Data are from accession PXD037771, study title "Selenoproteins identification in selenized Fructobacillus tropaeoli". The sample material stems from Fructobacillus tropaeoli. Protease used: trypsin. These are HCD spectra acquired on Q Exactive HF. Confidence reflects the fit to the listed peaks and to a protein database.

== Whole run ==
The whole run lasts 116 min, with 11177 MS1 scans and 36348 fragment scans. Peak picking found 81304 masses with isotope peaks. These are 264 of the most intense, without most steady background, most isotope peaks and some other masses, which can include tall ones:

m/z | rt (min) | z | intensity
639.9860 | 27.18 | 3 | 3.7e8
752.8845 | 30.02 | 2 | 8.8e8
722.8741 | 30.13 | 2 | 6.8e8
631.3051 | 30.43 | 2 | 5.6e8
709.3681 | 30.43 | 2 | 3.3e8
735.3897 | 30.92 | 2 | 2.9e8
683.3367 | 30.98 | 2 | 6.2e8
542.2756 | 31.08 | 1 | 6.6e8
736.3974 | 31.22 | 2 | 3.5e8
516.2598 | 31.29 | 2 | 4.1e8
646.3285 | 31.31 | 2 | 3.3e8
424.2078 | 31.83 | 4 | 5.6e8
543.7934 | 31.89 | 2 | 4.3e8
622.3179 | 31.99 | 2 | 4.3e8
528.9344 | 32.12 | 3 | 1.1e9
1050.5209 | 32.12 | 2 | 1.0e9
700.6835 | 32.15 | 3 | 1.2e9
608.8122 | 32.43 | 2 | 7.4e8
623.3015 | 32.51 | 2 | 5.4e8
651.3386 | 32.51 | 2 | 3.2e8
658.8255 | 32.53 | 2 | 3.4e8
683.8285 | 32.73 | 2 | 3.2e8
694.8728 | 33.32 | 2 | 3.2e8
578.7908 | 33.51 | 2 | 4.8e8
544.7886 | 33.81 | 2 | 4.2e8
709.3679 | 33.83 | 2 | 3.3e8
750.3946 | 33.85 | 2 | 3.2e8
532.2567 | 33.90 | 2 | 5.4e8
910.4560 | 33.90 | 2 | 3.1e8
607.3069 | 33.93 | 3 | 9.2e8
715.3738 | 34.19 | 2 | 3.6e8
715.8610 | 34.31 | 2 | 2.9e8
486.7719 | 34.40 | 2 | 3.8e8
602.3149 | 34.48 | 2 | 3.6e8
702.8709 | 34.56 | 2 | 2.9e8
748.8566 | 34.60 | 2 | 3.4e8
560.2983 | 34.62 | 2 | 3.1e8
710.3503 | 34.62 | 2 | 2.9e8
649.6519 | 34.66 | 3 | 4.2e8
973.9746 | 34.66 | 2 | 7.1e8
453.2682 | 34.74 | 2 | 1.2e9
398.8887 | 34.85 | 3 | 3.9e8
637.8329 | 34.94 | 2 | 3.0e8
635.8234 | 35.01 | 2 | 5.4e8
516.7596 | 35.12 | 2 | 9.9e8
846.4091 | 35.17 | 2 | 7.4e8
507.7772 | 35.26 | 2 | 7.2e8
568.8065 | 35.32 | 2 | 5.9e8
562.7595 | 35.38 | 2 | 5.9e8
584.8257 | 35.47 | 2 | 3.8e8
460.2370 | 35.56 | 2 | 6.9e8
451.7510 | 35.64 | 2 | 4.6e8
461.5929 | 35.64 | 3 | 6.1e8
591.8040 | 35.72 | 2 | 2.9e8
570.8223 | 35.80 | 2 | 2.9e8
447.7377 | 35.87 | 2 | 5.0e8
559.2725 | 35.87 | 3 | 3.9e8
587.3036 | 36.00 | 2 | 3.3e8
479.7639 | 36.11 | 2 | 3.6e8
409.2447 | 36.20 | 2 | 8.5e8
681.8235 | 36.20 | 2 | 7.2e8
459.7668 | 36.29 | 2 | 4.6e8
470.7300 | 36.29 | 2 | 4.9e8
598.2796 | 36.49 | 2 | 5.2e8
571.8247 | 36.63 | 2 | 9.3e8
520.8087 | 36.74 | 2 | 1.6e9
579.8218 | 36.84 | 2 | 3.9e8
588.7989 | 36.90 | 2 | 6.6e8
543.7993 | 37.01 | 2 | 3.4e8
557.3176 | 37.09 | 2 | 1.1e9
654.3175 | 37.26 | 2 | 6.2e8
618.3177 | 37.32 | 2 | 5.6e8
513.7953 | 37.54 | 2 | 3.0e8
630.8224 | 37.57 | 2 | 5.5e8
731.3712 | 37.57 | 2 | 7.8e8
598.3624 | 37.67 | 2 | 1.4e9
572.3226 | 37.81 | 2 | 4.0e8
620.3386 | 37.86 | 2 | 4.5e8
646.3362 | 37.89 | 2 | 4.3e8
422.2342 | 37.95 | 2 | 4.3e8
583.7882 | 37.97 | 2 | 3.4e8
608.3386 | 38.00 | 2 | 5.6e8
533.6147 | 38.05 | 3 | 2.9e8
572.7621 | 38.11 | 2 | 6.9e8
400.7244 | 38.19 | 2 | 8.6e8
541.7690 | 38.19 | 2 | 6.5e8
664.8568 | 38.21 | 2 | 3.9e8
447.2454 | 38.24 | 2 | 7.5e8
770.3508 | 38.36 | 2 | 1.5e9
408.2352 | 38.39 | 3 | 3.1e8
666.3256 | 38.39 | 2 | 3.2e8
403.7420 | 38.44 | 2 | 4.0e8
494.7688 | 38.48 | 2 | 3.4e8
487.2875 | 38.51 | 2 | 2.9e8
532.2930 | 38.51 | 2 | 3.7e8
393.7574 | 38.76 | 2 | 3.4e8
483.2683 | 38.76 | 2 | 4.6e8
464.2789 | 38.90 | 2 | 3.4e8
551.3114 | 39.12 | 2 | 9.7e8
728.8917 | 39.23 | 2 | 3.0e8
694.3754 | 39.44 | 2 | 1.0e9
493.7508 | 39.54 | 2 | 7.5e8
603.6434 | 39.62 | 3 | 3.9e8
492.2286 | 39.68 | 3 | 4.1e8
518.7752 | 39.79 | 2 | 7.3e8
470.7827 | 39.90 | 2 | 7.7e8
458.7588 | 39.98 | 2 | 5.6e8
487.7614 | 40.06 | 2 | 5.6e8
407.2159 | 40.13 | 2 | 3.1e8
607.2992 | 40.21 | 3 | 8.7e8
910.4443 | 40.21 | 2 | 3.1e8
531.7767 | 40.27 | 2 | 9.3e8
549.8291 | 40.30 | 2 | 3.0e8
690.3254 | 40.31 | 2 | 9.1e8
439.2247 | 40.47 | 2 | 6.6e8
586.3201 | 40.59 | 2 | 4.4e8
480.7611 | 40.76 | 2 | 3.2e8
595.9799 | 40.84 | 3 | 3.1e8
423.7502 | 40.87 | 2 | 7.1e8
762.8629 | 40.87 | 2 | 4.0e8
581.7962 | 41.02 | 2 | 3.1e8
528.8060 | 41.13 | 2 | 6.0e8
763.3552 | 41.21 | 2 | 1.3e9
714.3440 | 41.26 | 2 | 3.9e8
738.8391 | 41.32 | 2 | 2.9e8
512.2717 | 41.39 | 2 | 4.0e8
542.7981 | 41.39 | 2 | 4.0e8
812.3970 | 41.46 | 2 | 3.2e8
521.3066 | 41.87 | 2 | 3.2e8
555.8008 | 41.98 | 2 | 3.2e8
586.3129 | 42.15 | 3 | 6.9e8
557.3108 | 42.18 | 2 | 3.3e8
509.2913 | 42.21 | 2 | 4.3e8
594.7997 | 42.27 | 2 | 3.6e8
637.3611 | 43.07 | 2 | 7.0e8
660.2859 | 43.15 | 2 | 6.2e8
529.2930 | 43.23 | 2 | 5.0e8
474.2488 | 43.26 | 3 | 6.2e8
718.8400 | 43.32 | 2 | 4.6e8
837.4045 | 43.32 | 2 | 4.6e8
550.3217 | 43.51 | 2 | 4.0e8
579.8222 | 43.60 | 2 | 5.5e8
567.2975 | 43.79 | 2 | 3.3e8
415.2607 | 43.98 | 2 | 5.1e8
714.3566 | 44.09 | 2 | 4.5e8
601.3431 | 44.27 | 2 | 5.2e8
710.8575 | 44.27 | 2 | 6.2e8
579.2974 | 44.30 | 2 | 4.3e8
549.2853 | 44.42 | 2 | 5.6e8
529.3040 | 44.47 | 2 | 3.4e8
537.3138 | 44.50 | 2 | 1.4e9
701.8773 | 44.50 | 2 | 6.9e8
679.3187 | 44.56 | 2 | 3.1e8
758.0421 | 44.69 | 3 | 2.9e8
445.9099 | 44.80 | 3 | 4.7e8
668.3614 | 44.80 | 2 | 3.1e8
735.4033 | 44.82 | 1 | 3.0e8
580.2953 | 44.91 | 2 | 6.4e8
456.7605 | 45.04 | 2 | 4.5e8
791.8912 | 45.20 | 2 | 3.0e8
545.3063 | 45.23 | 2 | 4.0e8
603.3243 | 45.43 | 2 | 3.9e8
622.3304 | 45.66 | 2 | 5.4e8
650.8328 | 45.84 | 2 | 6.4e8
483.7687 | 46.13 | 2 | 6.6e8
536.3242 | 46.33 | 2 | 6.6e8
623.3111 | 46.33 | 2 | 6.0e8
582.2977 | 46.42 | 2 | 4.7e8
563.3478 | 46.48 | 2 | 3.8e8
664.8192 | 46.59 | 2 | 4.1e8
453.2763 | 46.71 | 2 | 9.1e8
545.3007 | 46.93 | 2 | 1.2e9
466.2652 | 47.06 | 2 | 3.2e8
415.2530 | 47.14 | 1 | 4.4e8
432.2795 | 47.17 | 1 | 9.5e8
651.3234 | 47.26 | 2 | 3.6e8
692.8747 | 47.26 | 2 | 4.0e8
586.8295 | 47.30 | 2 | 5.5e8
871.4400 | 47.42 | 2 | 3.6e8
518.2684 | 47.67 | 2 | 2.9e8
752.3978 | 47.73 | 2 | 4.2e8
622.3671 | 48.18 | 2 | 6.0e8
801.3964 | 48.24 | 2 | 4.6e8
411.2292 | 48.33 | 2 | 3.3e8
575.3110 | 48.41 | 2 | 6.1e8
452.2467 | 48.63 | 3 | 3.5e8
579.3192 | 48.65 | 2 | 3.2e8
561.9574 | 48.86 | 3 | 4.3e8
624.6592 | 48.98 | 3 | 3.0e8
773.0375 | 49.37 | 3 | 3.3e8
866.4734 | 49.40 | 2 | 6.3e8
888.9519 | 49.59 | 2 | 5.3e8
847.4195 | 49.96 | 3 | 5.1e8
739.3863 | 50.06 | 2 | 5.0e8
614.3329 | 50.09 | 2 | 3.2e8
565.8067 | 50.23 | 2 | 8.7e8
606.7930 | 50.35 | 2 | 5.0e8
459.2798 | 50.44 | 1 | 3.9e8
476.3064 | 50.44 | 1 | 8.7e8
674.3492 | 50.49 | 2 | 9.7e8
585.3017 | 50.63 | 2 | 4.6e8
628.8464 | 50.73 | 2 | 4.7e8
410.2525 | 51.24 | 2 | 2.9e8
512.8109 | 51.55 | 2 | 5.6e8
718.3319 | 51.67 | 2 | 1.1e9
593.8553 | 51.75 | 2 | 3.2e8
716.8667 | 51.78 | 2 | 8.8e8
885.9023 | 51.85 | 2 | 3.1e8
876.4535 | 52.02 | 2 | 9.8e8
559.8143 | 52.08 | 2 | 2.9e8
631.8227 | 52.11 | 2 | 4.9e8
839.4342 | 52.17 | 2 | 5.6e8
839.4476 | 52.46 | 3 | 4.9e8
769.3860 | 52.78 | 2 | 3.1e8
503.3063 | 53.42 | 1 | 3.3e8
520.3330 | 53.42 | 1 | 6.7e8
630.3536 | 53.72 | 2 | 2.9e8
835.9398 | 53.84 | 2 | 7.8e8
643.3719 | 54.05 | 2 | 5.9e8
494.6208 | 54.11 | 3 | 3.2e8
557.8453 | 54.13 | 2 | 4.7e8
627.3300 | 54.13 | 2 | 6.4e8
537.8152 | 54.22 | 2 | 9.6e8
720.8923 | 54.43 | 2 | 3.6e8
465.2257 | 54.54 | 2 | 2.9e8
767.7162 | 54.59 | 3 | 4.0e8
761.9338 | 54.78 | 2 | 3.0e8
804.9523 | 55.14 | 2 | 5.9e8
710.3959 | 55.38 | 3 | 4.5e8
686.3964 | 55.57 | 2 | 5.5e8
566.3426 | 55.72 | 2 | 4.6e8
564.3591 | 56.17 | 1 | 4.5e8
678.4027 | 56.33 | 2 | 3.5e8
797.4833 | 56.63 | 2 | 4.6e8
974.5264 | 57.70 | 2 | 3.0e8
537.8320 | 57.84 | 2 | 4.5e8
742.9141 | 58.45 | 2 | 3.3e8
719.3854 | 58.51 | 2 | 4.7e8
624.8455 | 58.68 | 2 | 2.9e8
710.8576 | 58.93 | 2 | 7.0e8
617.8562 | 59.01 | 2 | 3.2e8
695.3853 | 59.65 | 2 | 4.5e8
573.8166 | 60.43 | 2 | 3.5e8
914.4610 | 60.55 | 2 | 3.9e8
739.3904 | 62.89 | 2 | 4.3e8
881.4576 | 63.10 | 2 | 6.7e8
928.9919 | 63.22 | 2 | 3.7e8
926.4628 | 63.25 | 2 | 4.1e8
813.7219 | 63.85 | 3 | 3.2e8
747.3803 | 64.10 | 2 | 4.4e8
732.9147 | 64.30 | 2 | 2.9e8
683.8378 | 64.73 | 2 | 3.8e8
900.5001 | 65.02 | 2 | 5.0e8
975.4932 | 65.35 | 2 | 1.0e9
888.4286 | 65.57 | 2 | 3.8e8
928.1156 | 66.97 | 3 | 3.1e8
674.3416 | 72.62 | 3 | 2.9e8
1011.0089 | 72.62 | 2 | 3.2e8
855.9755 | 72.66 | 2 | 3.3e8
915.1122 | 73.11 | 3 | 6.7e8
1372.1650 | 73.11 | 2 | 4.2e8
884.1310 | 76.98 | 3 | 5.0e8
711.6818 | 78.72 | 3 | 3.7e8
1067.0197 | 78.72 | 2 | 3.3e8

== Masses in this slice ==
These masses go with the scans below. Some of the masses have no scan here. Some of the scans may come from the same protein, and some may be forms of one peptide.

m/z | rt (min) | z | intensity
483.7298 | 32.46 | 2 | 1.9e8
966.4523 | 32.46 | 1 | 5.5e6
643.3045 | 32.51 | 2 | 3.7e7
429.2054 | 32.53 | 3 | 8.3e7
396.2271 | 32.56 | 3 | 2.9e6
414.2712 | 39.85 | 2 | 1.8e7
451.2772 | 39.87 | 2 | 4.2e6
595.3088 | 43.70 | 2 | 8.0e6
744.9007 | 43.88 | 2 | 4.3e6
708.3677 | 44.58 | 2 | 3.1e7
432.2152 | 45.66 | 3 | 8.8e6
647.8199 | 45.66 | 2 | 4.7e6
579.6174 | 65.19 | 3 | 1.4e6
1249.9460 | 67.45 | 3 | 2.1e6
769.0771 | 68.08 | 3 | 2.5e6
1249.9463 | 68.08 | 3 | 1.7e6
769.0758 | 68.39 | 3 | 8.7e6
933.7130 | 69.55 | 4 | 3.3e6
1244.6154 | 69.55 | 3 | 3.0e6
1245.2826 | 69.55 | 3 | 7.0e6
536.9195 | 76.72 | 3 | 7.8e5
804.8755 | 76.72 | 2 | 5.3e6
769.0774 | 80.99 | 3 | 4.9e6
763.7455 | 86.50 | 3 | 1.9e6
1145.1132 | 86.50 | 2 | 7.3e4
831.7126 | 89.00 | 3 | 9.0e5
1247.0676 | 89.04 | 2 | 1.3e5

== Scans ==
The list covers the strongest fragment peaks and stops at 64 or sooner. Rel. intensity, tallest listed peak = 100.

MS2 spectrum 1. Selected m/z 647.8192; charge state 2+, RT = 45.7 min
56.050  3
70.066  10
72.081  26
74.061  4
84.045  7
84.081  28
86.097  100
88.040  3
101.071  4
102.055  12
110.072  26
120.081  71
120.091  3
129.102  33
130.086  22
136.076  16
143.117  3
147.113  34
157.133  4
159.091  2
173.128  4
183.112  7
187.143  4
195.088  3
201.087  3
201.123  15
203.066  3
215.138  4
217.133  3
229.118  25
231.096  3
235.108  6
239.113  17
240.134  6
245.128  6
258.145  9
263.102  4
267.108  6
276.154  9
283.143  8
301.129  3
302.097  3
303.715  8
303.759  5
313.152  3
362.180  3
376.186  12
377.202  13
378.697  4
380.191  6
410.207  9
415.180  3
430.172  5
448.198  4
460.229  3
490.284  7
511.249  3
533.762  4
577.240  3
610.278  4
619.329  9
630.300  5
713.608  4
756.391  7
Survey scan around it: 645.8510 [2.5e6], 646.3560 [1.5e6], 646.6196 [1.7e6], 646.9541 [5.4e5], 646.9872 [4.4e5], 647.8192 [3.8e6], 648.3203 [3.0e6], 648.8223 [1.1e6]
Interpreted peaks: 147.113: y1, 276.154: y2, 377.202: y3, 490.284: y4, 619.329: y5, 756.391: y6, 378.697: y6 2+, 460.229: y7 2+, 533.762: y8 2+, 229.118: b2, 376.186: b3, 129.102: y1-H2O, 130.086: y1-NH3, 258.145: y2-H2O, 201.123: a2, 187.143: IT-CO internal, 215.138: IT internal, 231.096: TE internal, 235.108: DF-CO internal, 239.113: HE-CO internal, 263.102: DF internal, 267.108: HE internal, 301.129: YH internal, 362.180: HEI-H2O internal, 380.191: HEI internal, 430.172: YHE internal, 448.198: FYH internal, 577.240: FYHE internal, 74.061: Imm-T, 84.045: Imm-E-H2O, 84.081: Imm-K-NH3, 86.097: Imm-L/I, 88.040: Imm-D, 102.055: Imm-E, 110.072: Imm-H, 120.081: Imm-F, 136.076: Imm-Y
ID: LDFYHEITEK
Est. probability: 99%
Protein: ATPase component (PhnK) (R53137_KAKDMLNK_00991, A0ABM9MW97)

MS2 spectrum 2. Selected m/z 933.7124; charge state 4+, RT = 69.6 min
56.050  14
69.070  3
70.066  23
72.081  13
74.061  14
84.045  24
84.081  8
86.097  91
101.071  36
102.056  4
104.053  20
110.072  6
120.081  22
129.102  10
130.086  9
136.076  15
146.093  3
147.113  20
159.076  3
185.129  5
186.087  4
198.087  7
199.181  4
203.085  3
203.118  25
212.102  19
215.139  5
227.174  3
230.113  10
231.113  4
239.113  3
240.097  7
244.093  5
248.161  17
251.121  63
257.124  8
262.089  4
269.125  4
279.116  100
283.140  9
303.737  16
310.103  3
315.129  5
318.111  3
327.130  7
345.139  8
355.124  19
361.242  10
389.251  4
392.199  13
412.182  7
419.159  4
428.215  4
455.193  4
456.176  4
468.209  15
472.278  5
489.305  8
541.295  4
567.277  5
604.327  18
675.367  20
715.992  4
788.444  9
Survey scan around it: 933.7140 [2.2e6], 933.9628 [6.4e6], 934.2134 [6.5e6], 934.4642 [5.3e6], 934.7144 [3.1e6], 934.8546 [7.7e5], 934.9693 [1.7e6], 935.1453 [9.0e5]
Interpreted peaks: 147.113: y1, 74.061: y1 2+, 248.161: y2, 361.242: y3, 489.305: y4, 604.327: y5, 675.367: y6, 788.444: y7, 279.116: b2, 392.199: b3, 129.102: y1-H2O, 130.086: y1-NH3, 472.278: y4-NH3, 251.121: a2, 159.076: GT internal, 185.129: AI internal, 186.087: NA internal, 199.181: LI-CO internal, 203.085: MA internal, 212.102: PN internal, 215.139: LT internal, 227.174: LI internal, 230.113: TQ internal, 244.093: DQ internal, 257.124: QQ internal, 283.140: PNA internal, 315.129: NAE internal, 318.111: DMA internal, 327.130: QTD-H2O internal, 345.139: QTD internal, 412.182: PNAE internal, 419.159: TDMA internal, 428.215: IADQ internal, 70.066: Imm-P, 84.045: Imm-E-H2O, 84.081: Imm-K-NH3, 86.097: Imm-L/I, 101.071: Imm-Q, 102.056: Imm-E, 104.053: Imm-M, 110.072: Imm-H, 120.081: Imm-F, 136.076: Imm-Y
ID: FMLPNAEYLIHQPMGGAAGGTQQTDMAIIADQLTK
Est. probability: 90%
Protein: ATP-dependent Clp protease proteolytic subunit (clpP, A0A3F3HBV8)

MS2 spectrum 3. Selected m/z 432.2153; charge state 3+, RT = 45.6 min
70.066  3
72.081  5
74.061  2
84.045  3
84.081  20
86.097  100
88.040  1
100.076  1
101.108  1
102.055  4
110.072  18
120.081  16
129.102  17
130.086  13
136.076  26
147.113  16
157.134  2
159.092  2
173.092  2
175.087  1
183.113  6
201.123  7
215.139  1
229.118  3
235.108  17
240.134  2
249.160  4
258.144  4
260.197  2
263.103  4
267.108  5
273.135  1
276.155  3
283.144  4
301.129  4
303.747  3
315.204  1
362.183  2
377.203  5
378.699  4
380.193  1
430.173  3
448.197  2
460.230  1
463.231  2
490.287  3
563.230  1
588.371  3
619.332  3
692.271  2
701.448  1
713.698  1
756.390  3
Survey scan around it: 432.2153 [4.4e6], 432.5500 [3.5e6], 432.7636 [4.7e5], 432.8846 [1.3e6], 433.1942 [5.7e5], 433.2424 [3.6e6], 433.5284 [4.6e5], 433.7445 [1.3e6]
Same neutral mass as scan 1, at another charge and at about the same time. Shared peaks include that scan's y1, y2, y3, y4, y5, y6, y6 2+ and y7 2+.
Interpreted peaks: 147.113: y1, 74.061: y1 2+, 276.155: y2, 377.203: y3, 490.287: y4, 619.332: y5, 756.390: y6, 378.699: y6 2+, 460.230: y7 2+, 229.118: b2, 129.102: y1-H2O, 130.086: y1-NH3, 258.144: y2-H2O, 201.123: a2, 215.139: IT internal, 235.108: DF-CO internal, 263.103: DF internal, 267.108: HE internal, 273.135: YH-CO internal, 301.129: YH internal, 362.183: HEI-H2O internal, 380.193: HEI internal, 430.173: YHE internal, 448.197: FYH internal, 84.045: Imm-E-H2O, 84.081: Imm-K-NH3, 86.097: Imm-L/I, 88.040: Imm-D, 101.108: Imm-K, 102.055: Imm-E, 110.072: Imm-H, 120.081: Imm-F, 136.076: Imm-Y
ID: LDFYHEITEK
Est. probability: 99%
Protein: ATPase component (PhnK) (R53137_KAKDMLNK_00991, A0ABM9MW97)

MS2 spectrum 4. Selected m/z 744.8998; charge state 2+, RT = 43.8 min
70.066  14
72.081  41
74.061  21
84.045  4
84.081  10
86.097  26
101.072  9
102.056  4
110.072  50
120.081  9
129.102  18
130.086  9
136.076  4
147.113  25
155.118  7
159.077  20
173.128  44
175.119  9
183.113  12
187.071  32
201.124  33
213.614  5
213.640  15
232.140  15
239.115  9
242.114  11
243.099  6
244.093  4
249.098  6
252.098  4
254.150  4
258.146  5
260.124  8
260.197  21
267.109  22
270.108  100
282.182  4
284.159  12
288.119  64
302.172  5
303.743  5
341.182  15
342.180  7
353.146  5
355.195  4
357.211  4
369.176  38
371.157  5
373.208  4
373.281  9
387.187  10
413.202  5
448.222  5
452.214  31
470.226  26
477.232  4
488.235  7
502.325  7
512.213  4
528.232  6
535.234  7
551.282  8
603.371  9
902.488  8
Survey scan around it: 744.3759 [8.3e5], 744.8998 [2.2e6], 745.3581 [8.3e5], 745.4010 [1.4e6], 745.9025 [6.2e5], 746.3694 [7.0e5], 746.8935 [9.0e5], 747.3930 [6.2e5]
Interpreted peaks: 147.113: y1, 260.197: y2, 373.281: y3, 502.325: y4, 603.371: y5, 902.488: y8, 187.071: b2, 288.119: b3, 387.187: b4, 488.235: b5, 129.102: y1-H2O, 130.086: y1-NH3, 270.108: b3-H2O, 369.176: b4-H2O, 470.226: b5-H2O, 159.077: a2, 260.124: a3, 173.128: TV-CO internal, 183.113: TV-H2O internal, 201.124: TV internal, 258.146: TVG internal, 284.159: TVT-H2O internal, 302.172: TVT internal, 357.211: VTVG internal, 373.208: ATVT internal, 72.081: Imm-V, 74.061: Imm-T, 84.045: Imm-E-H2O, 84.081: Imm-K-NH3, 86.097: Imm-L/I, 101.072: Imm-Q, 102.056: Imm-E
ID: DATVTVGNQTEILK
Est. probability: 99%
Protein: ATPase component (PhnK) (R53137_KAKDMLNK_00991, A0ABM9MW97)

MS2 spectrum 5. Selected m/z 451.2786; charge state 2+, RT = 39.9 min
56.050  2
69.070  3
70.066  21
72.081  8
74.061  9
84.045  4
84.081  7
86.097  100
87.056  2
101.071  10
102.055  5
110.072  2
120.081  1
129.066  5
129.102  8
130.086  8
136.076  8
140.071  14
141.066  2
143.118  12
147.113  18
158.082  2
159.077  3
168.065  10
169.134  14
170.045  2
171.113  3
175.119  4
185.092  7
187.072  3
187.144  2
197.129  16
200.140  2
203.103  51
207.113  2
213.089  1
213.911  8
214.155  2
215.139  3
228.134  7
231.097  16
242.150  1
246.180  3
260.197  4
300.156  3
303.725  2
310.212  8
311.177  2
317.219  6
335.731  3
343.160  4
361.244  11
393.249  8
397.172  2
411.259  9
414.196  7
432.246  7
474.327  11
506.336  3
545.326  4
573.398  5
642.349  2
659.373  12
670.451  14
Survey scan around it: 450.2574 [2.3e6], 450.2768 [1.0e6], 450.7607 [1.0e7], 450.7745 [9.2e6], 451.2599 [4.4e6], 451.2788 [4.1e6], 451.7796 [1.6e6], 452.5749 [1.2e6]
Interpreted peaks: 147.113: y1, 260.197: y2, 361.244: y3, 474.327: y4, 573.398: y5, 670.451: y6, 335.731: y6 2+, 231.097: b2, 129.102: y1-H2O, 130.086: y1-NH3, 213.089: b2-H2O, 74.061: a1, 203.103: a2, 300.156: a3, 169.134: PV-CO internal, 187.144: IT-CO internal, 197.129: PV internal, 215.139: IT internal, 310.212: PVI internal, 411.259: PVIT internal, 70.066: Imm-P, 72.081: Imm-V, 84.045: Imm-E-H2O, 84.081: Imm-K-NH3, 86.097: Imm-L/I, 102.055: Imm-E
ID: TEPVITLK picked at isotope +1
Est. probability: 90%
Protein: ATPase component (PhnK) (R53137_KAKDMLNK_00991, A0ABM9MW97)

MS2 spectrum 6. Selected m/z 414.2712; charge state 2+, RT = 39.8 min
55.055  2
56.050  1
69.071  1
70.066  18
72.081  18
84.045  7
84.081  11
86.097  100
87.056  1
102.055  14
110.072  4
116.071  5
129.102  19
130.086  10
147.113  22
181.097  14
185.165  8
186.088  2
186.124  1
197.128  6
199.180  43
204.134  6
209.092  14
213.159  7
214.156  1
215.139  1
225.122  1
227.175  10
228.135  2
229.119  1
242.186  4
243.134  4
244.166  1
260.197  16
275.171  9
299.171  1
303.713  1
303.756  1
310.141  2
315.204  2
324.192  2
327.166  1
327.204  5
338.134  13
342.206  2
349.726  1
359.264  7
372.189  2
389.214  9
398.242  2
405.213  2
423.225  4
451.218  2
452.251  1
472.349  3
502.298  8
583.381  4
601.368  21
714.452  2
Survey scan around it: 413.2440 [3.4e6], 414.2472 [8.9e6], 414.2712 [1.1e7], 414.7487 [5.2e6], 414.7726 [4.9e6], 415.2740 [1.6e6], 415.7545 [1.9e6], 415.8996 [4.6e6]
Interpreted peaks: 147.113: y1, 204.134: y2, 275.171: y3, 389.214: y4, 502.298: y5, 601.368: y6, 714.452: y7, 227.175: b2, 129.102: y1-H2O, 130.086: y1-NH3, 186.124: y2-H2O, 372.189: y4-NH3, 199.180: a2, 185.165: IV-CO internal, 186.088: NA internal, 213.159: IV internal, 228.135: LN internal, 299.171: LNA internal, 327.204: VLN internal, 398.242: VLNA internal, 72.081: Imm-V, 84.081: Imm-K-NH3, 86.097: Imm-L/I, 87.056: Imm-N
ID: LIVLNAGK
Est. probability: 99%
Protein: ATPase component (PhnK) (R53137_KAKDMLNK_00991, A0ABM9MW97)

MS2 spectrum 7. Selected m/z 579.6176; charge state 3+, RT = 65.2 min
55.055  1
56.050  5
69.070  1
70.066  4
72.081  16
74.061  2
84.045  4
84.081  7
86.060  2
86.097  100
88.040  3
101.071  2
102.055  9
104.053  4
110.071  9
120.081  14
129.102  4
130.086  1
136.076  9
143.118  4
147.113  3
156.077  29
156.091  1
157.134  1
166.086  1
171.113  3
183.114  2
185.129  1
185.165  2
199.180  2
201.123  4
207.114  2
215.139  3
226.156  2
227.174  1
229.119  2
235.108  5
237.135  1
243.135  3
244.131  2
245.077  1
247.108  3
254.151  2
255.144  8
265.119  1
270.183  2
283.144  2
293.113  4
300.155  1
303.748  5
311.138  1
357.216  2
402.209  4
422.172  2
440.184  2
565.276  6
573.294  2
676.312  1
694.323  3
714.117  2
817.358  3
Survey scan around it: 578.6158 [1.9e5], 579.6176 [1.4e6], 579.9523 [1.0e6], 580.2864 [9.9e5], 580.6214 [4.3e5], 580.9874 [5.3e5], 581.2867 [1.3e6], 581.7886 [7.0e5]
Interpreted peaks: 156.077: y1, 255.144: y2, 402.209: y3, 565.276: y4, 283.144: y4 2+, 694.323: y5, 244.131: b2, 357.216: b3, 573.294: b5, 817.358: b7, 237.135: y2-H2O, 676.312: y5-H2O, 183.114: LS-H2O internal, 199.180: LL-CO internal, 201.123: LS internal, 215.139: LE-CO internal, 227.174: LL internal, 229.119: DL internal, 243.135: LE internal, 245.077: ED internal, 265.119: EY-CO internal, 293.113: EY internal, 311.138: YF internal, 422.172: EYF-H2O internal, 440.184: EYF internal, 72.081: Imm-V, 84.045: Imm-E-H2O, 84.081: Imm-K-NH3, 86.097: Imm-L/I, 88.040: Imm-D, 102.055: Imm-E, 110.071: Imm-H, 120.081: Imm-F, 136.076: Imm-Y
ID: KDLSEEDLLEYFVH
Est. probability: 99%
Protein: ATPase component (PhnK) (R53137_KAKDMLNK_00991, A0ABM9MW97)

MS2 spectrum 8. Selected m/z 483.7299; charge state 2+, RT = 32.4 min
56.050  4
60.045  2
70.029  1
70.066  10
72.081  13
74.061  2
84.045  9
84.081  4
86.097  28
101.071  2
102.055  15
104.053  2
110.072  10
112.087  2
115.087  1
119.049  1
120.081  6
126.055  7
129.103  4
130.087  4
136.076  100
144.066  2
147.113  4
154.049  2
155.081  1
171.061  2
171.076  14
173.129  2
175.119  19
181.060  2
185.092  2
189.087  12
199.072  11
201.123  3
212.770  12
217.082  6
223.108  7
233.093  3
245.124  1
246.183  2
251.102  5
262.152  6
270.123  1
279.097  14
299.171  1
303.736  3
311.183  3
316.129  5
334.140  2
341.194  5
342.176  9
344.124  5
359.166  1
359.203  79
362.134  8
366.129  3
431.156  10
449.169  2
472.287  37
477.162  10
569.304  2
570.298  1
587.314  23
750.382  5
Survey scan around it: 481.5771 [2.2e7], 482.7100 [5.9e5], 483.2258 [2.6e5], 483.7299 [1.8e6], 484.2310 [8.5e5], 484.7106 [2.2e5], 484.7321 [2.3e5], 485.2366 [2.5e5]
Interpreted peaks: 175.119: y1, 262.152: y2, 359.203: y3, 472.287: y4, 587.314: y5, 750.382: y6, 217.082: b2, 245.124: y2-NH3, 341.194: y3-H2O, 342.176: y3-NH3, 569.304: y5-H2O, 199.072: b2-H2O, 362.134: b3-H2O, 477.162: b4-H2O, 102.055: a1, 189.087: a2, 185.092: PS internal, 223.108: SY-CO internal, 233.093: SY-H2O internal, 251.102: SY internal, 279.097: YD internal, 366.129: SYD internal, 60.045: Imm-S, 70.066: Imm-P, 84.045: Imm-E-H2O, 86.097: Imm-L/I, 112.087: Imm-R-NH3, 136.076: Imm-Y
ID: ESYDLPSR
Est. probability: 99%
Protein: ATP-dependent Clp protease proteolytic subunit (clpP, A0A3F3HBV8)

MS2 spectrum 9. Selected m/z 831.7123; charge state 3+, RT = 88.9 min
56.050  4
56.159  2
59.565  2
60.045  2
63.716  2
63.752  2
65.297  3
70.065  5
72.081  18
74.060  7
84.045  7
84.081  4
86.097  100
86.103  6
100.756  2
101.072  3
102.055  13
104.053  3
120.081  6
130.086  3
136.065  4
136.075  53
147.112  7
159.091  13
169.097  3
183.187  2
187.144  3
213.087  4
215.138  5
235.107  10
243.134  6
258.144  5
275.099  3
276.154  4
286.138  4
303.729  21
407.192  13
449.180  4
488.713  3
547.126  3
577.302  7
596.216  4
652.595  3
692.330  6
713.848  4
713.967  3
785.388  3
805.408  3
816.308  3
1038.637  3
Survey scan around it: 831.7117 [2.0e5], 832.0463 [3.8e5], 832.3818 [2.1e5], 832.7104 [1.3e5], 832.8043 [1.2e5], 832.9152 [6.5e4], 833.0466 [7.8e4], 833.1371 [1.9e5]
Interpreted peaks: 147.112: y1, 74.060: y1 2+, 276.154: y2, 407.192: y3, 577.302: y5, 692.330: y6, 805.408: y7, 449.180: b3, 596.216: b4, 130.086: y1-NH3, 258.144: y2-H2O, 235.107: a2, 187.144: TL-CO internal, 215.138: TL internal, 243.134: LE internal, 286.138: IDG internal, 60.045: Imm-S, 84.045: Imm-E-H2O, 84.081: Imm-K-NH3, 86.097: Imm-L/I, 102.055: Imm-E, 104.053: Imm-M, 120.081: Imm-F, 136.075: Imm-Y, 159.091: Imm-W
ID: DFWM[+15.9949]SAEETLEYGLIDGIMEK
Est. probability: 90%
Protein: ATP-dependent Clp protease proteolytic subunit (clpP, A0A3F3HBV8)

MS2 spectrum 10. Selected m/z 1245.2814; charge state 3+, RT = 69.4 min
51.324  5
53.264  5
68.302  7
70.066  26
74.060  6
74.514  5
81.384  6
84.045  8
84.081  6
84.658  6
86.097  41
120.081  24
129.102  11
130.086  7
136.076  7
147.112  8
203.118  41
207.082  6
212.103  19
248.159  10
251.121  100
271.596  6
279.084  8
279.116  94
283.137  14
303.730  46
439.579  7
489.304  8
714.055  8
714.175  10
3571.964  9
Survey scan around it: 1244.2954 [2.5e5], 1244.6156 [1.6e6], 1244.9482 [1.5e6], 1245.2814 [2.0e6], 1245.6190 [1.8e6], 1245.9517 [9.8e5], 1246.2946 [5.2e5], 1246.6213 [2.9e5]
Interpreted peaks: 147.112: y1, 74.060: y1 2+, 248.159: y2, 489.304: y4, 279.116: b2, 129.102: y1-H2O, 130.086: y1-NH3, 251.121: a2, 212.103: PN internal, 283.137: PNA internal, 70.066: Imm-P, 84.045: Imm-E-H2O, 84.081: Imm-K-NH3, 86.097: Imm-L/I, 120.081: Imm-F, 136.076: Imm-Y
ID: FMLPNAEYLIHQPMGGAAGGTQQTDMAIIADQLTK picked at isotope +2
Est. probability: 55%
Competing matches: something else (confidence 45%)
Protein: ATP-dependent Clp protease proteolytic subunit (clpP, A0A3F3HBV8), if the peptide is right

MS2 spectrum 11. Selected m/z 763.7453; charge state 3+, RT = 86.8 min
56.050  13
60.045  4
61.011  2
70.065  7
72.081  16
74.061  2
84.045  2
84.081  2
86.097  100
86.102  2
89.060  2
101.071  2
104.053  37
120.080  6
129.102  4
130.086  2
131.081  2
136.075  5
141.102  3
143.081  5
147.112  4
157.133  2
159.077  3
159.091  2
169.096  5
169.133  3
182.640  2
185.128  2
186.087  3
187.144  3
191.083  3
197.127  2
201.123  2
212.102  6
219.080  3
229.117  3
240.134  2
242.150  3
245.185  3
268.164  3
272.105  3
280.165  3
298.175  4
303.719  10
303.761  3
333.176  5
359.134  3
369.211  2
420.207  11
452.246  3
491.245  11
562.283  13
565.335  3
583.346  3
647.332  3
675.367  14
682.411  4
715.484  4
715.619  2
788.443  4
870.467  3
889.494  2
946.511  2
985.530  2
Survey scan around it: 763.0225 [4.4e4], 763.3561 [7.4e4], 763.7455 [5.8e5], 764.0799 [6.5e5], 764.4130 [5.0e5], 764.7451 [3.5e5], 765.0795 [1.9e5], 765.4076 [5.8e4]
Interpreted peaks: 147.112: y1, 74.061: y1 2+, 333.176: y3, 420.207: y4, 491.245: y5, 562.283: y6, 675.367: y7, 788.443: y8, 889.494: y9, 946.511: y10, 169.096: b2, 268.164: b3, 369.211: b4, 583.346: b6, 682.411: b7, 870.467: b9, 129.102: y1-H2O, 130.086: y1-NH3, 452.246: b5-H2O, 565.335: b6-H2O, 141.102: a2, 131.081: AS-CO internal, 143.081: AA internal, 157.133: LA-CO internal, 159.077: AS internal, 169.133: PV-CO internal, 185.128: LA internal, 191.083: SM-CO internal, 197.127: PV internal, 201.123: VT internal, 219.080: SM internal, 242.150: GLA internal, 280.165: PVT-H2O internal, 298.175: PVT internal, 60.045: Imm-S, 70.065: Imm-P, 72.081: Imm-V, 84.045: Imm-E-H2O, 84.081: Imm-K-NH3, 86.097: Imm-L/I, 104.053: Imm-M
ID: APVTTIVMGLAASMGTIIAASGEK
Est. probability: 99%
Protein: ATP-dependent Clp protease proteolytic subunit (clpP, A0A3F3HBV8)

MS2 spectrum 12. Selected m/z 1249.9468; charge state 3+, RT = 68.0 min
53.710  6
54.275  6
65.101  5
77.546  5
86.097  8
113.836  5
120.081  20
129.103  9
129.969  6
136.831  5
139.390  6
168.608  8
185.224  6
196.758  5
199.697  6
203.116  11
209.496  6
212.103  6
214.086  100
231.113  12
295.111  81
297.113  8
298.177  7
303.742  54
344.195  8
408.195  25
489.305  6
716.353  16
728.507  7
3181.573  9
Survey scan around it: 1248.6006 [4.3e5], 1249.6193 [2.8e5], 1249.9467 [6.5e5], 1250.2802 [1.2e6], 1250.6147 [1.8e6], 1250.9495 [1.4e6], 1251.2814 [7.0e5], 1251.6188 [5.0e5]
Against scan 2, this peptide measures about 16.00 Da heavier. The peaks in common include that scan's y4. Moved by the same mass: scan 2's b2 to 295.111, b3 to 408.195.
Interpreted peaks: 489.305: y4, 295.111: b2, 408.195: b3, 129.103: y1-H2O, 231.113: b2-CH4SO, 344.195: b3-CH4SO, 86.097: Imm-L/I, 120.081: Imm-F
ID: FM[+15.9949]LPNAEYLIHQPMGGAAGGTQQTDMAIIADQLTK
Est. probability: 60%
Competing matches: something else (confidence 40%)
Protein: ATP-dependent Clp protease proteolytic subunit (clpP, A0A3F3HBV8), if the peptide is right

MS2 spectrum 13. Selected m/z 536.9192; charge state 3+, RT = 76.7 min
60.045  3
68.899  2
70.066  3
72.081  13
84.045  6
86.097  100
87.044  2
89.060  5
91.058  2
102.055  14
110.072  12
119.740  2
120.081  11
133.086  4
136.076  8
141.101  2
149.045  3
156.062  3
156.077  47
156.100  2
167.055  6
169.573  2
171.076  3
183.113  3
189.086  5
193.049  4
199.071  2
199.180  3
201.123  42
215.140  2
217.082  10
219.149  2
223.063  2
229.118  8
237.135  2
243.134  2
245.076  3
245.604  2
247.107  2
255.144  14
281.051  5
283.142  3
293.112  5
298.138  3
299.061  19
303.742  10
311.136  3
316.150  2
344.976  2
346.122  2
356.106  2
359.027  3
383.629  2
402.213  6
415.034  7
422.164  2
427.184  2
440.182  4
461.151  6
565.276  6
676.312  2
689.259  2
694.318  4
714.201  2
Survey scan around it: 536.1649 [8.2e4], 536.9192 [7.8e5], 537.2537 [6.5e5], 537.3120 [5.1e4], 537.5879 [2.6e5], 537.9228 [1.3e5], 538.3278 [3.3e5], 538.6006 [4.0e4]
Against scan 7, the neutral mass is about 128.10 Da lighter. Recurring here: that scan's y1, y2, y3, y4, y4 2+ and y5. Moved by the same mass: that scan's b3 to 229.118 (b2 here), b7 to 689.259 (b6 here).
Interpreted peaks: 156.077: y1, 255.144: y2, 402.213: y3, 565.276: y4, 283.142: y4 2+, 694.318: y5, 229.118: b2, 316.150: b3, 689.259: b6, 237.135: y2-H2O, 676.312: y5-H2O, 298.138: b3-H2O, 427.184: b4-H2O, 201.123: a2, 189.086: SE-CO internal, 199.071: SE-H2O internal, 215.140: LE-CO internal, 217.082: SE internal, 243.134: LE internal, 245.076: ED internal, 293.112: EY internal, 311.136: YF internal, 346.122: SEE internal, 440.182: EYF internal, 461.151: SEED internal, 60.045: Imm-S, 72.081: Imm-V, 84.045: Imm-E-H2O, 86.097: Imm-L/I, 102.055: Imm-E, 110.072: Imm-H, 120.081: Imm-F, 136.076: Imm-Y
ID: DLSEEDLLEYFVH
Est. probability: 99%
Protein: ATPase component (PhnK) (R53137_KAKDMLNK_00991, A0ABM9MW97)

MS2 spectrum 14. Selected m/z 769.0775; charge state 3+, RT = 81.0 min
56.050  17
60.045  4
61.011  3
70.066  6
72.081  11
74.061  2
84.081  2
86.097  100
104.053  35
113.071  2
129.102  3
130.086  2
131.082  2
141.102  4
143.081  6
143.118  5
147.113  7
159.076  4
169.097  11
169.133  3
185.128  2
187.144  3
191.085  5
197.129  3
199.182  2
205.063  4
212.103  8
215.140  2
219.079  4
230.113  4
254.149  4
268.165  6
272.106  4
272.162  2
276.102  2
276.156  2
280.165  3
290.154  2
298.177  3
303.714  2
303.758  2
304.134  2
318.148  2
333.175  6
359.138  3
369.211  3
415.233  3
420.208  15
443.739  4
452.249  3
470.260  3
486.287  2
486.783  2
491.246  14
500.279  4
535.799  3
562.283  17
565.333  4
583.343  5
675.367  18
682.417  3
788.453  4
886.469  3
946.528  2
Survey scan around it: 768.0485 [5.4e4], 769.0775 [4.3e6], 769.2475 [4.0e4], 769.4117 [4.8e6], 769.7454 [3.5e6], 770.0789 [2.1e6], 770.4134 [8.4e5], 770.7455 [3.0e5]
Against scan 11, the neutral mass is about 16.00 Da heavier. The peaks in common include that scan's y1 2+, y3, y4, y5, y6, y7, y8 and y10. Moved by the same mass: that scan's b9 to 886.469.
Interpreted peaks: 147.113: y1, 74.061: y1 2+, 276.156: y2, 333.175: y3, 420.208: y4, 491.246: y5, 562.283: y6, 675.367: y7, 788.453: y8, 946.528: y10, 169.097: b2, 268.165: b3, 369.211: b4, 470.260: b5, 583.343: b6, 682.417: b7, 886.469: b9, 129.102: y1-H2O, 130.086: y1-NH3, 452.249: b5-H2O, 565.333: b6-H2O, 141.102: a2, 131.082: AS-CO internal, 143.081: AA internal, 159.076: AS internal, 169.133: PV-CO internal, 185.128: LA internal, 187.144: TI-CO internal, 191.085: SM-CO internal, 197.129: PV internal, 205.063: M[+15.9949]G internal, 212.103: AAS-H2O internal, 215.140: TI internal, 219.079: SM internal, 230.113: AAS internal, 254.149: GTI-H2O internal, 272.162: GTI internal, 276.102: SMG internal, 280.165: PVT-H2O internal, 298.177: PVT internal, 304.134: VM[+15.9949]G internal, 318.148: M[+15.9949]GL internal, 60.045: Imm-S, 70.066: Imm-P, 72.081: Imm-V, 84.081: Imm-K-NH3, 86.097: Imm-L/I, 104.053: Imm-M
ID: APVTTIVM[+15.9949]GLAASMGTIIAASGEK
Est. probability: 99%
Protein: ATP-dependent Clp protease proteolytic subunit (clpP, A0A3F3HBV8)

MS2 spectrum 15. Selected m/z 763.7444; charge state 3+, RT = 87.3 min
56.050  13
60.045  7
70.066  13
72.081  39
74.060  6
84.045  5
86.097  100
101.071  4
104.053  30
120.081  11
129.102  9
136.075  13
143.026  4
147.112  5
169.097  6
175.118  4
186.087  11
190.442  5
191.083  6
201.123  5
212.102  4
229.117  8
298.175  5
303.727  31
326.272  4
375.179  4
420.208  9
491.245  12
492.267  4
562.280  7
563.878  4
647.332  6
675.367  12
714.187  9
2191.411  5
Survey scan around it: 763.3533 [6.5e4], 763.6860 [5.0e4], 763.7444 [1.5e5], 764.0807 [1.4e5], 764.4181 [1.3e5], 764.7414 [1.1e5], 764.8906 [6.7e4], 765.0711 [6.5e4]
Same precursor as scan 11. Shared peaks include scan 11's b2, y1, y1 2+, y4, y5, y6 and y7.
Interpreted peaks: 147.112: y1, 74.060: y1 2+, 420.208: y4, 491.245: y5, 562.280: y6, 675.367: y7, 169.097: b2, 129.102: y1-H2O, 201.123: VT internal, 298.175: PVT internal, 60.045: Imm-S, 70.066: Imm-P, 72.081: Imm-V, 84.045: Imm-E-H2O, 86.097: Imm-L/I, 104.053: Imm-M
ID: APVTTIVMGLAASMGTIIAASGEK
Est. probability: 90%
Protein: ATP-dependent Clp protease proteolytic subunit (clpP, A0A3F3HBV8)

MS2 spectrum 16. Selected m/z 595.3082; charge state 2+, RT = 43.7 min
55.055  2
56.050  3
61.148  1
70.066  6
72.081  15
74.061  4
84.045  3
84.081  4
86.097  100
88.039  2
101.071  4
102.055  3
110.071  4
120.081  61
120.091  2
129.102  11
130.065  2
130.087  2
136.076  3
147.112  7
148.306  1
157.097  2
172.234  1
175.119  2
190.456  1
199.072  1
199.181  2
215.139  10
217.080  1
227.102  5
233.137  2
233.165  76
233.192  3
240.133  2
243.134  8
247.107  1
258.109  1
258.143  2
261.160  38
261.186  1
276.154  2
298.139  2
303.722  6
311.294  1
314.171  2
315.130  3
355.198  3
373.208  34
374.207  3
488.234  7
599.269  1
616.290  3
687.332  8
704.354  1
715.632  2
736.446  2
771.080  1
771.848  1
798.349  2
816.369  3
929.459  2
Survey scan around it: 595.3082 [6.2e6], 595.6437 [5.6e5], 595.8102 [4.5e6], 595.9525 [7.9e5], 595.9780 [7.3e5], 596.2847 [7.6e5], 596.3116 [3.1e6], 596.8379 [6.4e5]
Interpreted peaks: 147.112: y1, 276.154: y2, 373.208: y3, 488.234: y4, 616.290: y5, 687.332: y6, 816.369: y7, 929.459: y8, 261.160: b2, 129.102: y1-H2O, 130.087: y1-NH3, 258.143: y2-H2O, 355.198: y3-H2O, 599.269: y5-NH3, 798.349: y7-H2O, 233.165: a2, 215.139: LE-CO internal, 227.102: PE internal, 243.134: LE internal, 314.171: LEA internal, 315.130: AQD internal, 70.066: Imm-P, 84.045: Imm-E-H2O, 84.081: Imm-K-NH3, 86.097: Imm-L/I, 88.039: Imm-D, 101.071: Imm-Q, 102.055: Imm-E, 120.081: Imm-F
ID: LFLEAQDPEK
Est. probability: 99%
Protein: ATP-dependent Clp protease proteolytic subunit (clpP, A0A3F3HBV8)

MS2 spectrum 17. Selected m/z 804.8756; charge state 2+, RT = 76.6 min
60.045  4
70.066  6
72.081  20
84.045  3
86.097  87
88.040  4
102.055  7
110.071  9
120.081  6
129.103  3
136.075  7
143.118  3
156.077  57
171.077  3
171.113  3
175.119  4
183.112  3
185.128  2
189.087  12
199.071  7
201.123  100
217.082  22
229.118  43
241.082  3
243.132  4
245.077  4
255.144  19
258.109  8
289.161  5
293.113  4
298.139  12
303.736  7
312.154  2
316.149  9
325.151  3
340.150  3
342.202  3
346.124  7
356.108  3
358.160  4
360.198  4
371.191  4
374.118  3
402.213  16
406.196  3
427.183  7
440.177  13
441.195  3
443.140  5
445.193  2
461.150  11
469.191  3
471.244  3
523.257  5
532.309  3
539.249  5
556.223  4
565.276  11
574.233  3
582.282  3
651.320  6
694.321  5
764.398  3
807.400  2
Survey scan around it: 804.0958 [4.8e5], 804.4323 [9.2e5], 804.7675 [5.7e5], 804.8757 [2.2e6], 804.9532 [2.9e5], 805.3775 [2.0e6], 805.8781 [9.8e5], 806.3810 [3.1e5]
Same neutral mass as scan 13, at another charge and at about the same time. Recurring here: scan 13's b2, b3, y1, y2, y3, y4 and y5.
Interpreted peaks: 156.077: y1, 255.144: y2, 402.213: y3, 565.276: y4, 694.321: y5, 807.400: y6, 229.118: b2, 316.149: b3, 445.193: b4, 574.233: b5, 298.139: b3-H2O, 427.183: b4-H2O, 556.223: b5-H2O, 88.040: a1, 201.123: a2, 189.087: SE-CO internal, 199.071: SE-H2O internal, 217.082: SE internal, 243.132: LE internal, 245.077: ED internal, 293.113: EY internal, 340.150: EDL-H2O internal, 342.202: DLL internal, 346.124: SEE internal, 356.108: EED-H2O internal, 358.160: EDL internal, 374.118: EED internal, 406.196: LEY internal, 461.150: SEED internal, 471.244: EDLL internal, 539.249: EYFV internal, 60.045: Imm-S, 72.081: Imm-V, 84.045: Imm-E-H2O, 86.097: Imm-L/I, 102.055: Imm-E, 110.071: Imm-H, 120.081: Imm-F, 136.075: Imm-Y
ID: DLSEEDLLEYFVH
Est. probability: 99%
Protein: ATPase component (PhnK) (R53137_KAKDMLNK_00991, A0ABM9MW97)

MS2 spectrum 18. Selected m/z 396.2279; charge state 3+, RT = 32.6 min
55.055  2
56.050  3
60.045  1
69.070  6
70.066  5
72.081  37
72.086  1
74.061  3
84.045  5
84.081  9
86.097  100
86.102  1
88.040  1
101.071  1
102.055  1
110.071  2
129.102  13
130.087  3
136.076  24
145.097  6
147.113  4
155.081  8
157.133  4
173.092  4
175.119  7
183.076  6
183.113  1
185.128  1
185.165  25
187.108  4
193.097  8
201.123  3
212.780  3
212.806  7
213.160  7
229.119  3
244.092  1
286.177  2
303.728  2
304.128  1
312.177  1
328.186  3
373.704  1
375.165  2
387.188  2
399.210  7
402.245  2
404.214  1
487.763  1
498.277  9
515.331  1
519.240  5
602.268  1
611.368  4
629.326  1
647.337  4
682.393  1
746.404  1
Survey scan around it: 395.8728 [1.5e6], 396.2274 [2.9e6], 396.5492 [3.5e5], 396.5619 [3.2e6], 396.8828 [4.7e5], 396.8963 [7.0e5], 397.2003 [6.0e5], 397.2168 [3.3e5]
Interpreted peaks: 147.113: y1, 74.061: y1 2+, 404.214: y3, 519.240: y4, 647.337: y5, 746.404: y6, 373.704: y6 2+, 487.763: y8 2+, 213.160: b2, 129.102: y1-H2O, 130.087: y1-NH3, 387.188: y3-NH3, 629.326: y5-H2O, 185.165: a2, 201.123: LD-CO internal, 229.119: LD internal, 244.092: DQ internal, 328.186: VLD internal, 72.081: Imm-V, 84.045: Imm-E-H2O, 84.081: Imm-K-NH3, 86.097: Imm-L/I, 88.040: Imm-D, 101.071: Imm-Q, 102.055: Imm-E
ID: IVLDVKDQEK
Est. probability: 99%
Protein: ATPase component (PhnK) (R53137_KAKDMLNK_00991, A0ABM9MW97)

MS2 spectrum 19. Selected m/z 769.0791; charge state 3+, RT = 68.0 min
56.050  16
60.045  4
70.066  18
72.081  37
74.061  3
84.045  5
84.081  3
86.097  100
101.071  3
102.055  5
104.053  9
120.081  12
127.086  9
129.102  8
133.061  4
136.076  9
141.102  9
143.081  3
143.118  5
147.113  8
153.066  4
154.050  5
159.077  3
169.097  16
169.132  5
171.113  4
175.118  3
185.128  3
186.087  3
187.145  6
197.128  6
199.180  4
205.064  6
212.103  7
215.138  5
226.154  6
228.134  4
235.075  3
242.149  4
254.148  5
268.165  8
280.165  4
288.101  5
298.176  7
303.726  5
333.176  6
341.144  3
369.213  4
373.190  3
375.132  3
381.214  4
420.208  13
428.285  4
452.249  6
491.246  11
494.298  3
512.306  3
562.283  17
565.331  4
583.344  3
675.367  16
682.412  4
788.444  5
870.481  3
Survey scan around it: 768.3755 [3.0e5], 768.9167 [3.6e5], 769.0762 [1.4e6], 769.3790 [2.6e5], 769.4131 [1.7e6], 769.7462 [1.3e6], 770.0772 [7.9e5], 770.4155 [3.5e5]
Same precursor as scan 14, but 13 min earlier. A modification may sit on another residue here, which would move the fragments between the two sites. Recurring here: that scan's y1, y1 2+, y3, y4, y5, y6, y7 and y8.
Interpreted peaks: 147.113: y1, 74.061: y1 2+, 333.176: y3, 420.208: y4, 491.246: y5, 562.283: y6, 675.367: y7, 788.444: y8, 169.097: b2, 268.165: b3, 369.213: b4, 583.344: b6, 682.412: b7, 870.481: b9, 129.102: y1-H2O, 452.249: b5-H2O, 565.331: b6-H2O, 141.102: a2, 143.081: AA internal, 143.118: GL-CO internal, 159.077: AS internal, 169.132: PV-CO internal, 171.113: GL internal, 185.128: LA internal, 187.145: TI-CO internal, 197.128: PV internal, 205.064: M[+15.9949]G internal, 215.138: TI internal, 235.075: SM[+15.9949] internal, 242.149: GLA internal, 280.165: PVT-H2O internal, 298.176: PVT internal, 373.190: MGLA internal, 512.306: PVTTI internal, 60.045: Imm-S, 70.066: Imm-P, 72.081: Imm-V, 84.045: Imm-E-H2O, 84.081: Imm-K-NH3, 86.097: Imm-L/I, 102.055: Imm-E, 104.053: Imm-M
ID: APVTTIVMGLAASM[+15.9949]GTIIAASGEK
Est. probability: 90%
Competing matches: APVTTIVM[+15.9949]GLAASMGTIIAASGEK (confidence 5%)
The site of the modification is ambiguous.
Protein: ATP-dependent Clp protease proteolytic subunit (clpP, A0A3F3HBV8)

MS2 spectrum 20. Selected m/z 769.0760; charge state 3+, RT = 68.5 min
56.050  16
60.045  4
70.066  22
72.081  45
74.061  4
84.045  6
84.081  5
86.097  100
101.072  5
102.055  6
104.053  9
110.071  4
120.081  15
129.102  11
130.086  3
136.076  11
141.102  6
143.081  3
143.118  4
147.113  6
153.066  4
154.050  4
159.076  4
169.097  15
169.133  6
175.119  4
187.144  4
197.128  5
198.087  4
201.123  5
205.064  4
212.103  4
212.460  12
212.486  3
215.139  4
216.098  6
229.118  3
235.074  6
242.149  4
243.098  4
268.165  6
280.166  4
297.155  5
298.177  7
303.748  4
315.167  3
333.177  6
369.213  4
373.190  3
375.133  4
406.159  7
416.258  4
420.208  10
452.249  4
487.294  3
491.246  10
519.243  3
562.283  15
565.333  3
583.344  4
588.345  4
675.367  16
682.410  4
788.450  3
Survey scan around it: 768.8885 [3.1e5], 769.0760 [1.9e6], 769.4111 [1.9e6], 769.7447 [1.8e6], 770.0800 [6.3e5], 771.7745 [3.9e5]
Same precursor as scan 14, but 13 min earlier. A modification may sit on another residue here, which would move the fragments between the two sites. The peaks in common include scan 14's y1, y1 2+, y3, y4, y5, y6, y7 and y8.
Interpreted peaks: 147.113: y1, 74.061: y1 2+, 333.177: y3, 420.208: y4, 491.246: y5, 562.283: y6, 675.367: y7, 788.450: y8, 169.097: b2, 268.165: b3, 369.213: b4, 583.344: b6, 682.410: b7, 129.102: y1-H2O, 130.086: y1-NH3, 315.167: y3-H2O, 452.249: b5-H2O, 565.333: b6-H2O, 141.102: a2, 143.081: AA internal, 159.076: AS internal, 169.133: PV-CO internal, 187.144: TI-CO internal, 197.128: PV internal, 198.087: ASG-H2O internal, 201.123: VT internal, 205.064: M[+15.9949]G internal, 215.139: TI internal, 216.098: ASG internal, 235.074: SM[+15.9949] internal, 242.149: GLA internal, 280.166: PVT-H2O internal, 298.177: PVT internal, 373.190: MGLA internal, 60.045: Imm-S, 70.066: Imm-P, 72.081: Imm-V, 84.045: Imm-E-H2O, 84.081: Imm-K-NH3, 86.097: Imm-L/I, 102.055: Imm-E, 104.053: Imm-M
ID: APVTTIVMGLAASM[+15.9949]GTIIAASGEK
Est. probability: 70%
Competing matches: APVTTIVM[+15.9949]GLAASMGTIIAASGEK (confidence 25%)
The site of the modification is ambiguous.
Protein: ATP-dependent Clp protease proteolytic subunit (clpP, A0A3F3HBV8)

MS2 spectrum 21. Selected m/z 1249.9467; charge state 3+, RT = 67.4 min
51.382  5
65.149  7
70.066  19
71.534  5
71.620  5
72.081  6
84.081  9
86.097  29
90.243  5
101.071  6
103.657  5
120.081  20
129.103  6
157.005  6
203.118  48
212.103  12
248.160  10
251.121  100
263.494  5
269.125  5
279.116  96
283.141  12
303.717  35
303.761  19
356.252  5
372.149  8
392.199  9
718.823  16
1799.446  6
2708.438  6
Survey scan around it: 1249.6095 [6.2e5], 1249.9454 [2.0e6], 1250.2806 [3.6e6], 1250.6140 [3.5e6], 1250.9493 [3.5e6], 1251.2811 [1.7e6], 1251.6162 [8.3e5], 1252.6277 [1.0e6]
Interpreted peaks: 248.160: y2, 279.116: b2, 392.199: b3, 129.103: y1-H2O, 251.121: a2, 212.103: PN internal, 283.141: PNA internal, 70.066: Imm-P, 84.081: Imm-K-NH3, 86.097: Imm-L/I, 101.071: Imm-Q, 120.081: Imm-F
ID: FMLPNAEYLIHQPMGGAAGGTQQTDM[+15.9949]AIIADQLTK
Est. probability: 35%
Competing matches: FMLPNAEYLIHQPM[+15.9949]GGAAGGTQQTDMAIIADQLTK (confidence 25%); something else (confidence 40%)
The site of the modification is ambiguous.
Protein: ATP-dependent Clp protease proteolytic subunit (clpP, A0A3F3HBV8), if the peptide is right

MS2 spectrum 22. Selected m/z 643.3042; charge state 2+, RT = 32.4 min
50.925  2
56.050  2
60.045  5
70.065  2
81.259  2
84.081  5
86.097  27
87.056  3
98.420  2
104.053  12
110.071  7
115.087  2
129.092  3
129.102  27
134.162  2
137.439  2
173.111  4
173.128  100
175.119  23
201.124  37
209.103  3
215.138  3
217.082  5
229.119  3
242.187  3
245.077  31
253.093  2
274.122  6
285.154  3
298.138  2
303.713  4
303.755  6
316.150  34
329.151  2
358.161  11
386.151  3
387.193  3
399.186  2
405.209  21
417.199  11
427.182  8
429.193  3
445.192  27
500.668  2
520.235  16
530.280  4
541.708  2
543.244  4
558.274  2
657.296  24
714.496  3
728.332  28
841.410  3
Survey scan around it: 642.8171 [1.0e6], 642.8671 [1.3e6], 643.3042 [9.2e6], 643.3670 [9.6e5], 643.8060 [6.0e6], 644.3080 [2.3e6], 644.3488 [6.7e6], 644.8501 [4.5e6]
Interpreted peaks: 175.119: y1, 405.209: y3, 520.235: y4, 657.296: y5, 329.151: y5 2+, 728.332: y6, 841.410: y7, 543.244: y9 2+, 201.124: b2, 316.150: b3, 445.192: b4, 558.274: b5, 298.138: b3-H2O, 427.182: b4-H2O, 60.045: a1, 173.128: a2, 417.199: a4, 530.280: a5, 209.103: AH internal, 217.082: DT internal, 229.119: LD internal, 245.077: DE internal, 253.093: HD internal, 358.161: LDE internal, 86.097: Imm-L/I, 110.071: Imm-H
ID: SLDEIAHDTER
Est. probability: 99%
Protein: ATP-dependent Clp protease proteolytic subunit (clpP, A0A3F3HBV8)

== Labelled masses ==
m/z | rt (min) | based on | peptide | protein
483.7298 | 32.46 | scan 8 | ESYDLPSR | clpP
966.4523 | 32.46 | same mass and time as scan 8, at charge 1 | ESYDLPSR | clpP
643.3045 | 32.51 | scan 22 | SLDEIAHDTER | clpP
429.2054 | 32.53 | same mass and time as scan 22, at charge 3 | SLDEIAHDTER | clpP
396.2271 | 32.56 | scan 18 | IVLDVKDQEK | ATPase component (PhnK) (A0ABM9MW97)
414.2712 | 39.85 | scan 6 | LIVLNAGK | ATPase component (PhnK) (A0ABM9MW97)
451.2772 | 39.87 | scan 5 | TEPVITLK picked at isotope +1 | ATPase component (PhnK) (A0ABM9MW97)
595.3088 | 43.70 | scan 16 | LFLEAQDPEK | clpP
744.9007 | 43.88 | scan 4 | DATVTVGNQTEILK | ATPase component (PhnK) (A0ABM9MW97)
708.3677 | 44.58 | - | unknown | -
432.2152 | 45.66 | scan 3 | LDFYHEITEK | ATPase component (PhnK) (A0ABM9MW97)
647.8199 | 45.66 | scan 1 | LDFYHEITEK | ATPase component (PhnK) (A0ABM9MW97)
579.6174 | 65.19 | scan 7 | KDLSEEDLLEYFVH | ATPase component (PhnK) (A0ABM9MW97)
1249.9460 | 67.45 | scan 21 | FMLPNAEYLIHQPMGGAAGGTQQTDM[+15.9949]AIIADQLTK (only a guess) | clpP, if the peptide is right
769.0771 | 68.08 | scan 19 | APVTTIVMGLAASM[+15.9949]GTIIAASGEK (site uncertain) | clpP
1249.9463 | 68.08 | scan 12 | FM[+15.9949]LPNAEYLIHQPMGGAAGGTQQTDMAIIADQLTK (uncertain) | clpP, if the peptide is right
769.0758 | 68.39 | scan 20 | APVTTIVMGLAASM[+15.9949]GTIIAASGEK (site uncertain) | clpP
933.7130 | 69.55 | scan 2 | FMLPNAEYLIHQPMGGAAGGTQQTDMAIIADQLTK | clpP
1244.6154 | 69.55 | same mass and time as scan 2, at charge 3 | FMLPNAEYLIHQPMGGAAGGTQQTDMAIIADQLTK | clpP
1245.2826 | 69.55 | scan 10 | FMLPNAEYLIHQPMGGAAGGTQQTDMAIIADQLTK picked at isotope +2 (uncertain) | clpP, if the peptide is right
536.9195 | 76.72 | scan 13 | DLSEEDLLEYFVH | ATPase component (PhnK) (A0ABM9MW97)
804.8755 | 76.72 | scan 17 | DLSEEDLLEYFVH | ATPase component (PhnK) (A0ABM9MW97)
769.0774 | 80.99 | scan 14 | APVTTIVM[+15.9949]GLAASMGTIIAASGEK | clpP
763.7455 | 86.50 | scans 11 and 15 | APVTTIVMGLAASMGTIIAASGEK | clpP
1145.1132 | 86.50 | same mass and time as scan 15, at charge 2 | APVTTIVMGLAASMGTIIAASGEK | clpP
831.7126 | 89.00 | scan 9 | DFWM[+15.9949]SAEETLEYGLIDGIMEK | clpP
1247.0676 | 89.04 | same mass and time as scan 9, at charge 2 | DFWM[+15.9949]SAEETLEYGLIDGIMEK | clpP

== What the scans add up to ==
- Scans 1, 3, 4, 5, 6, 7, 13, 17 and 18: 7 peptides of ATPase component (PhnK) (R53137_KAKDMLNK_00991, A0ABM9MW97). These scans cover residues 2-23, 125-134 and 220-251 of its 251 residues.
- Scans 2, 8, 9, 11, 14, 15, 16, 19, 20 and 22: 6 peptides of ATP-dependent Clp protease proteolytic subunit (clpP, A0A3F3HBV8). These scans cover residues 14-21, 47-56, 84-107, 111-145 and 161-192 of its 202 residues. Scans 10, 12 and 21 may belong here too.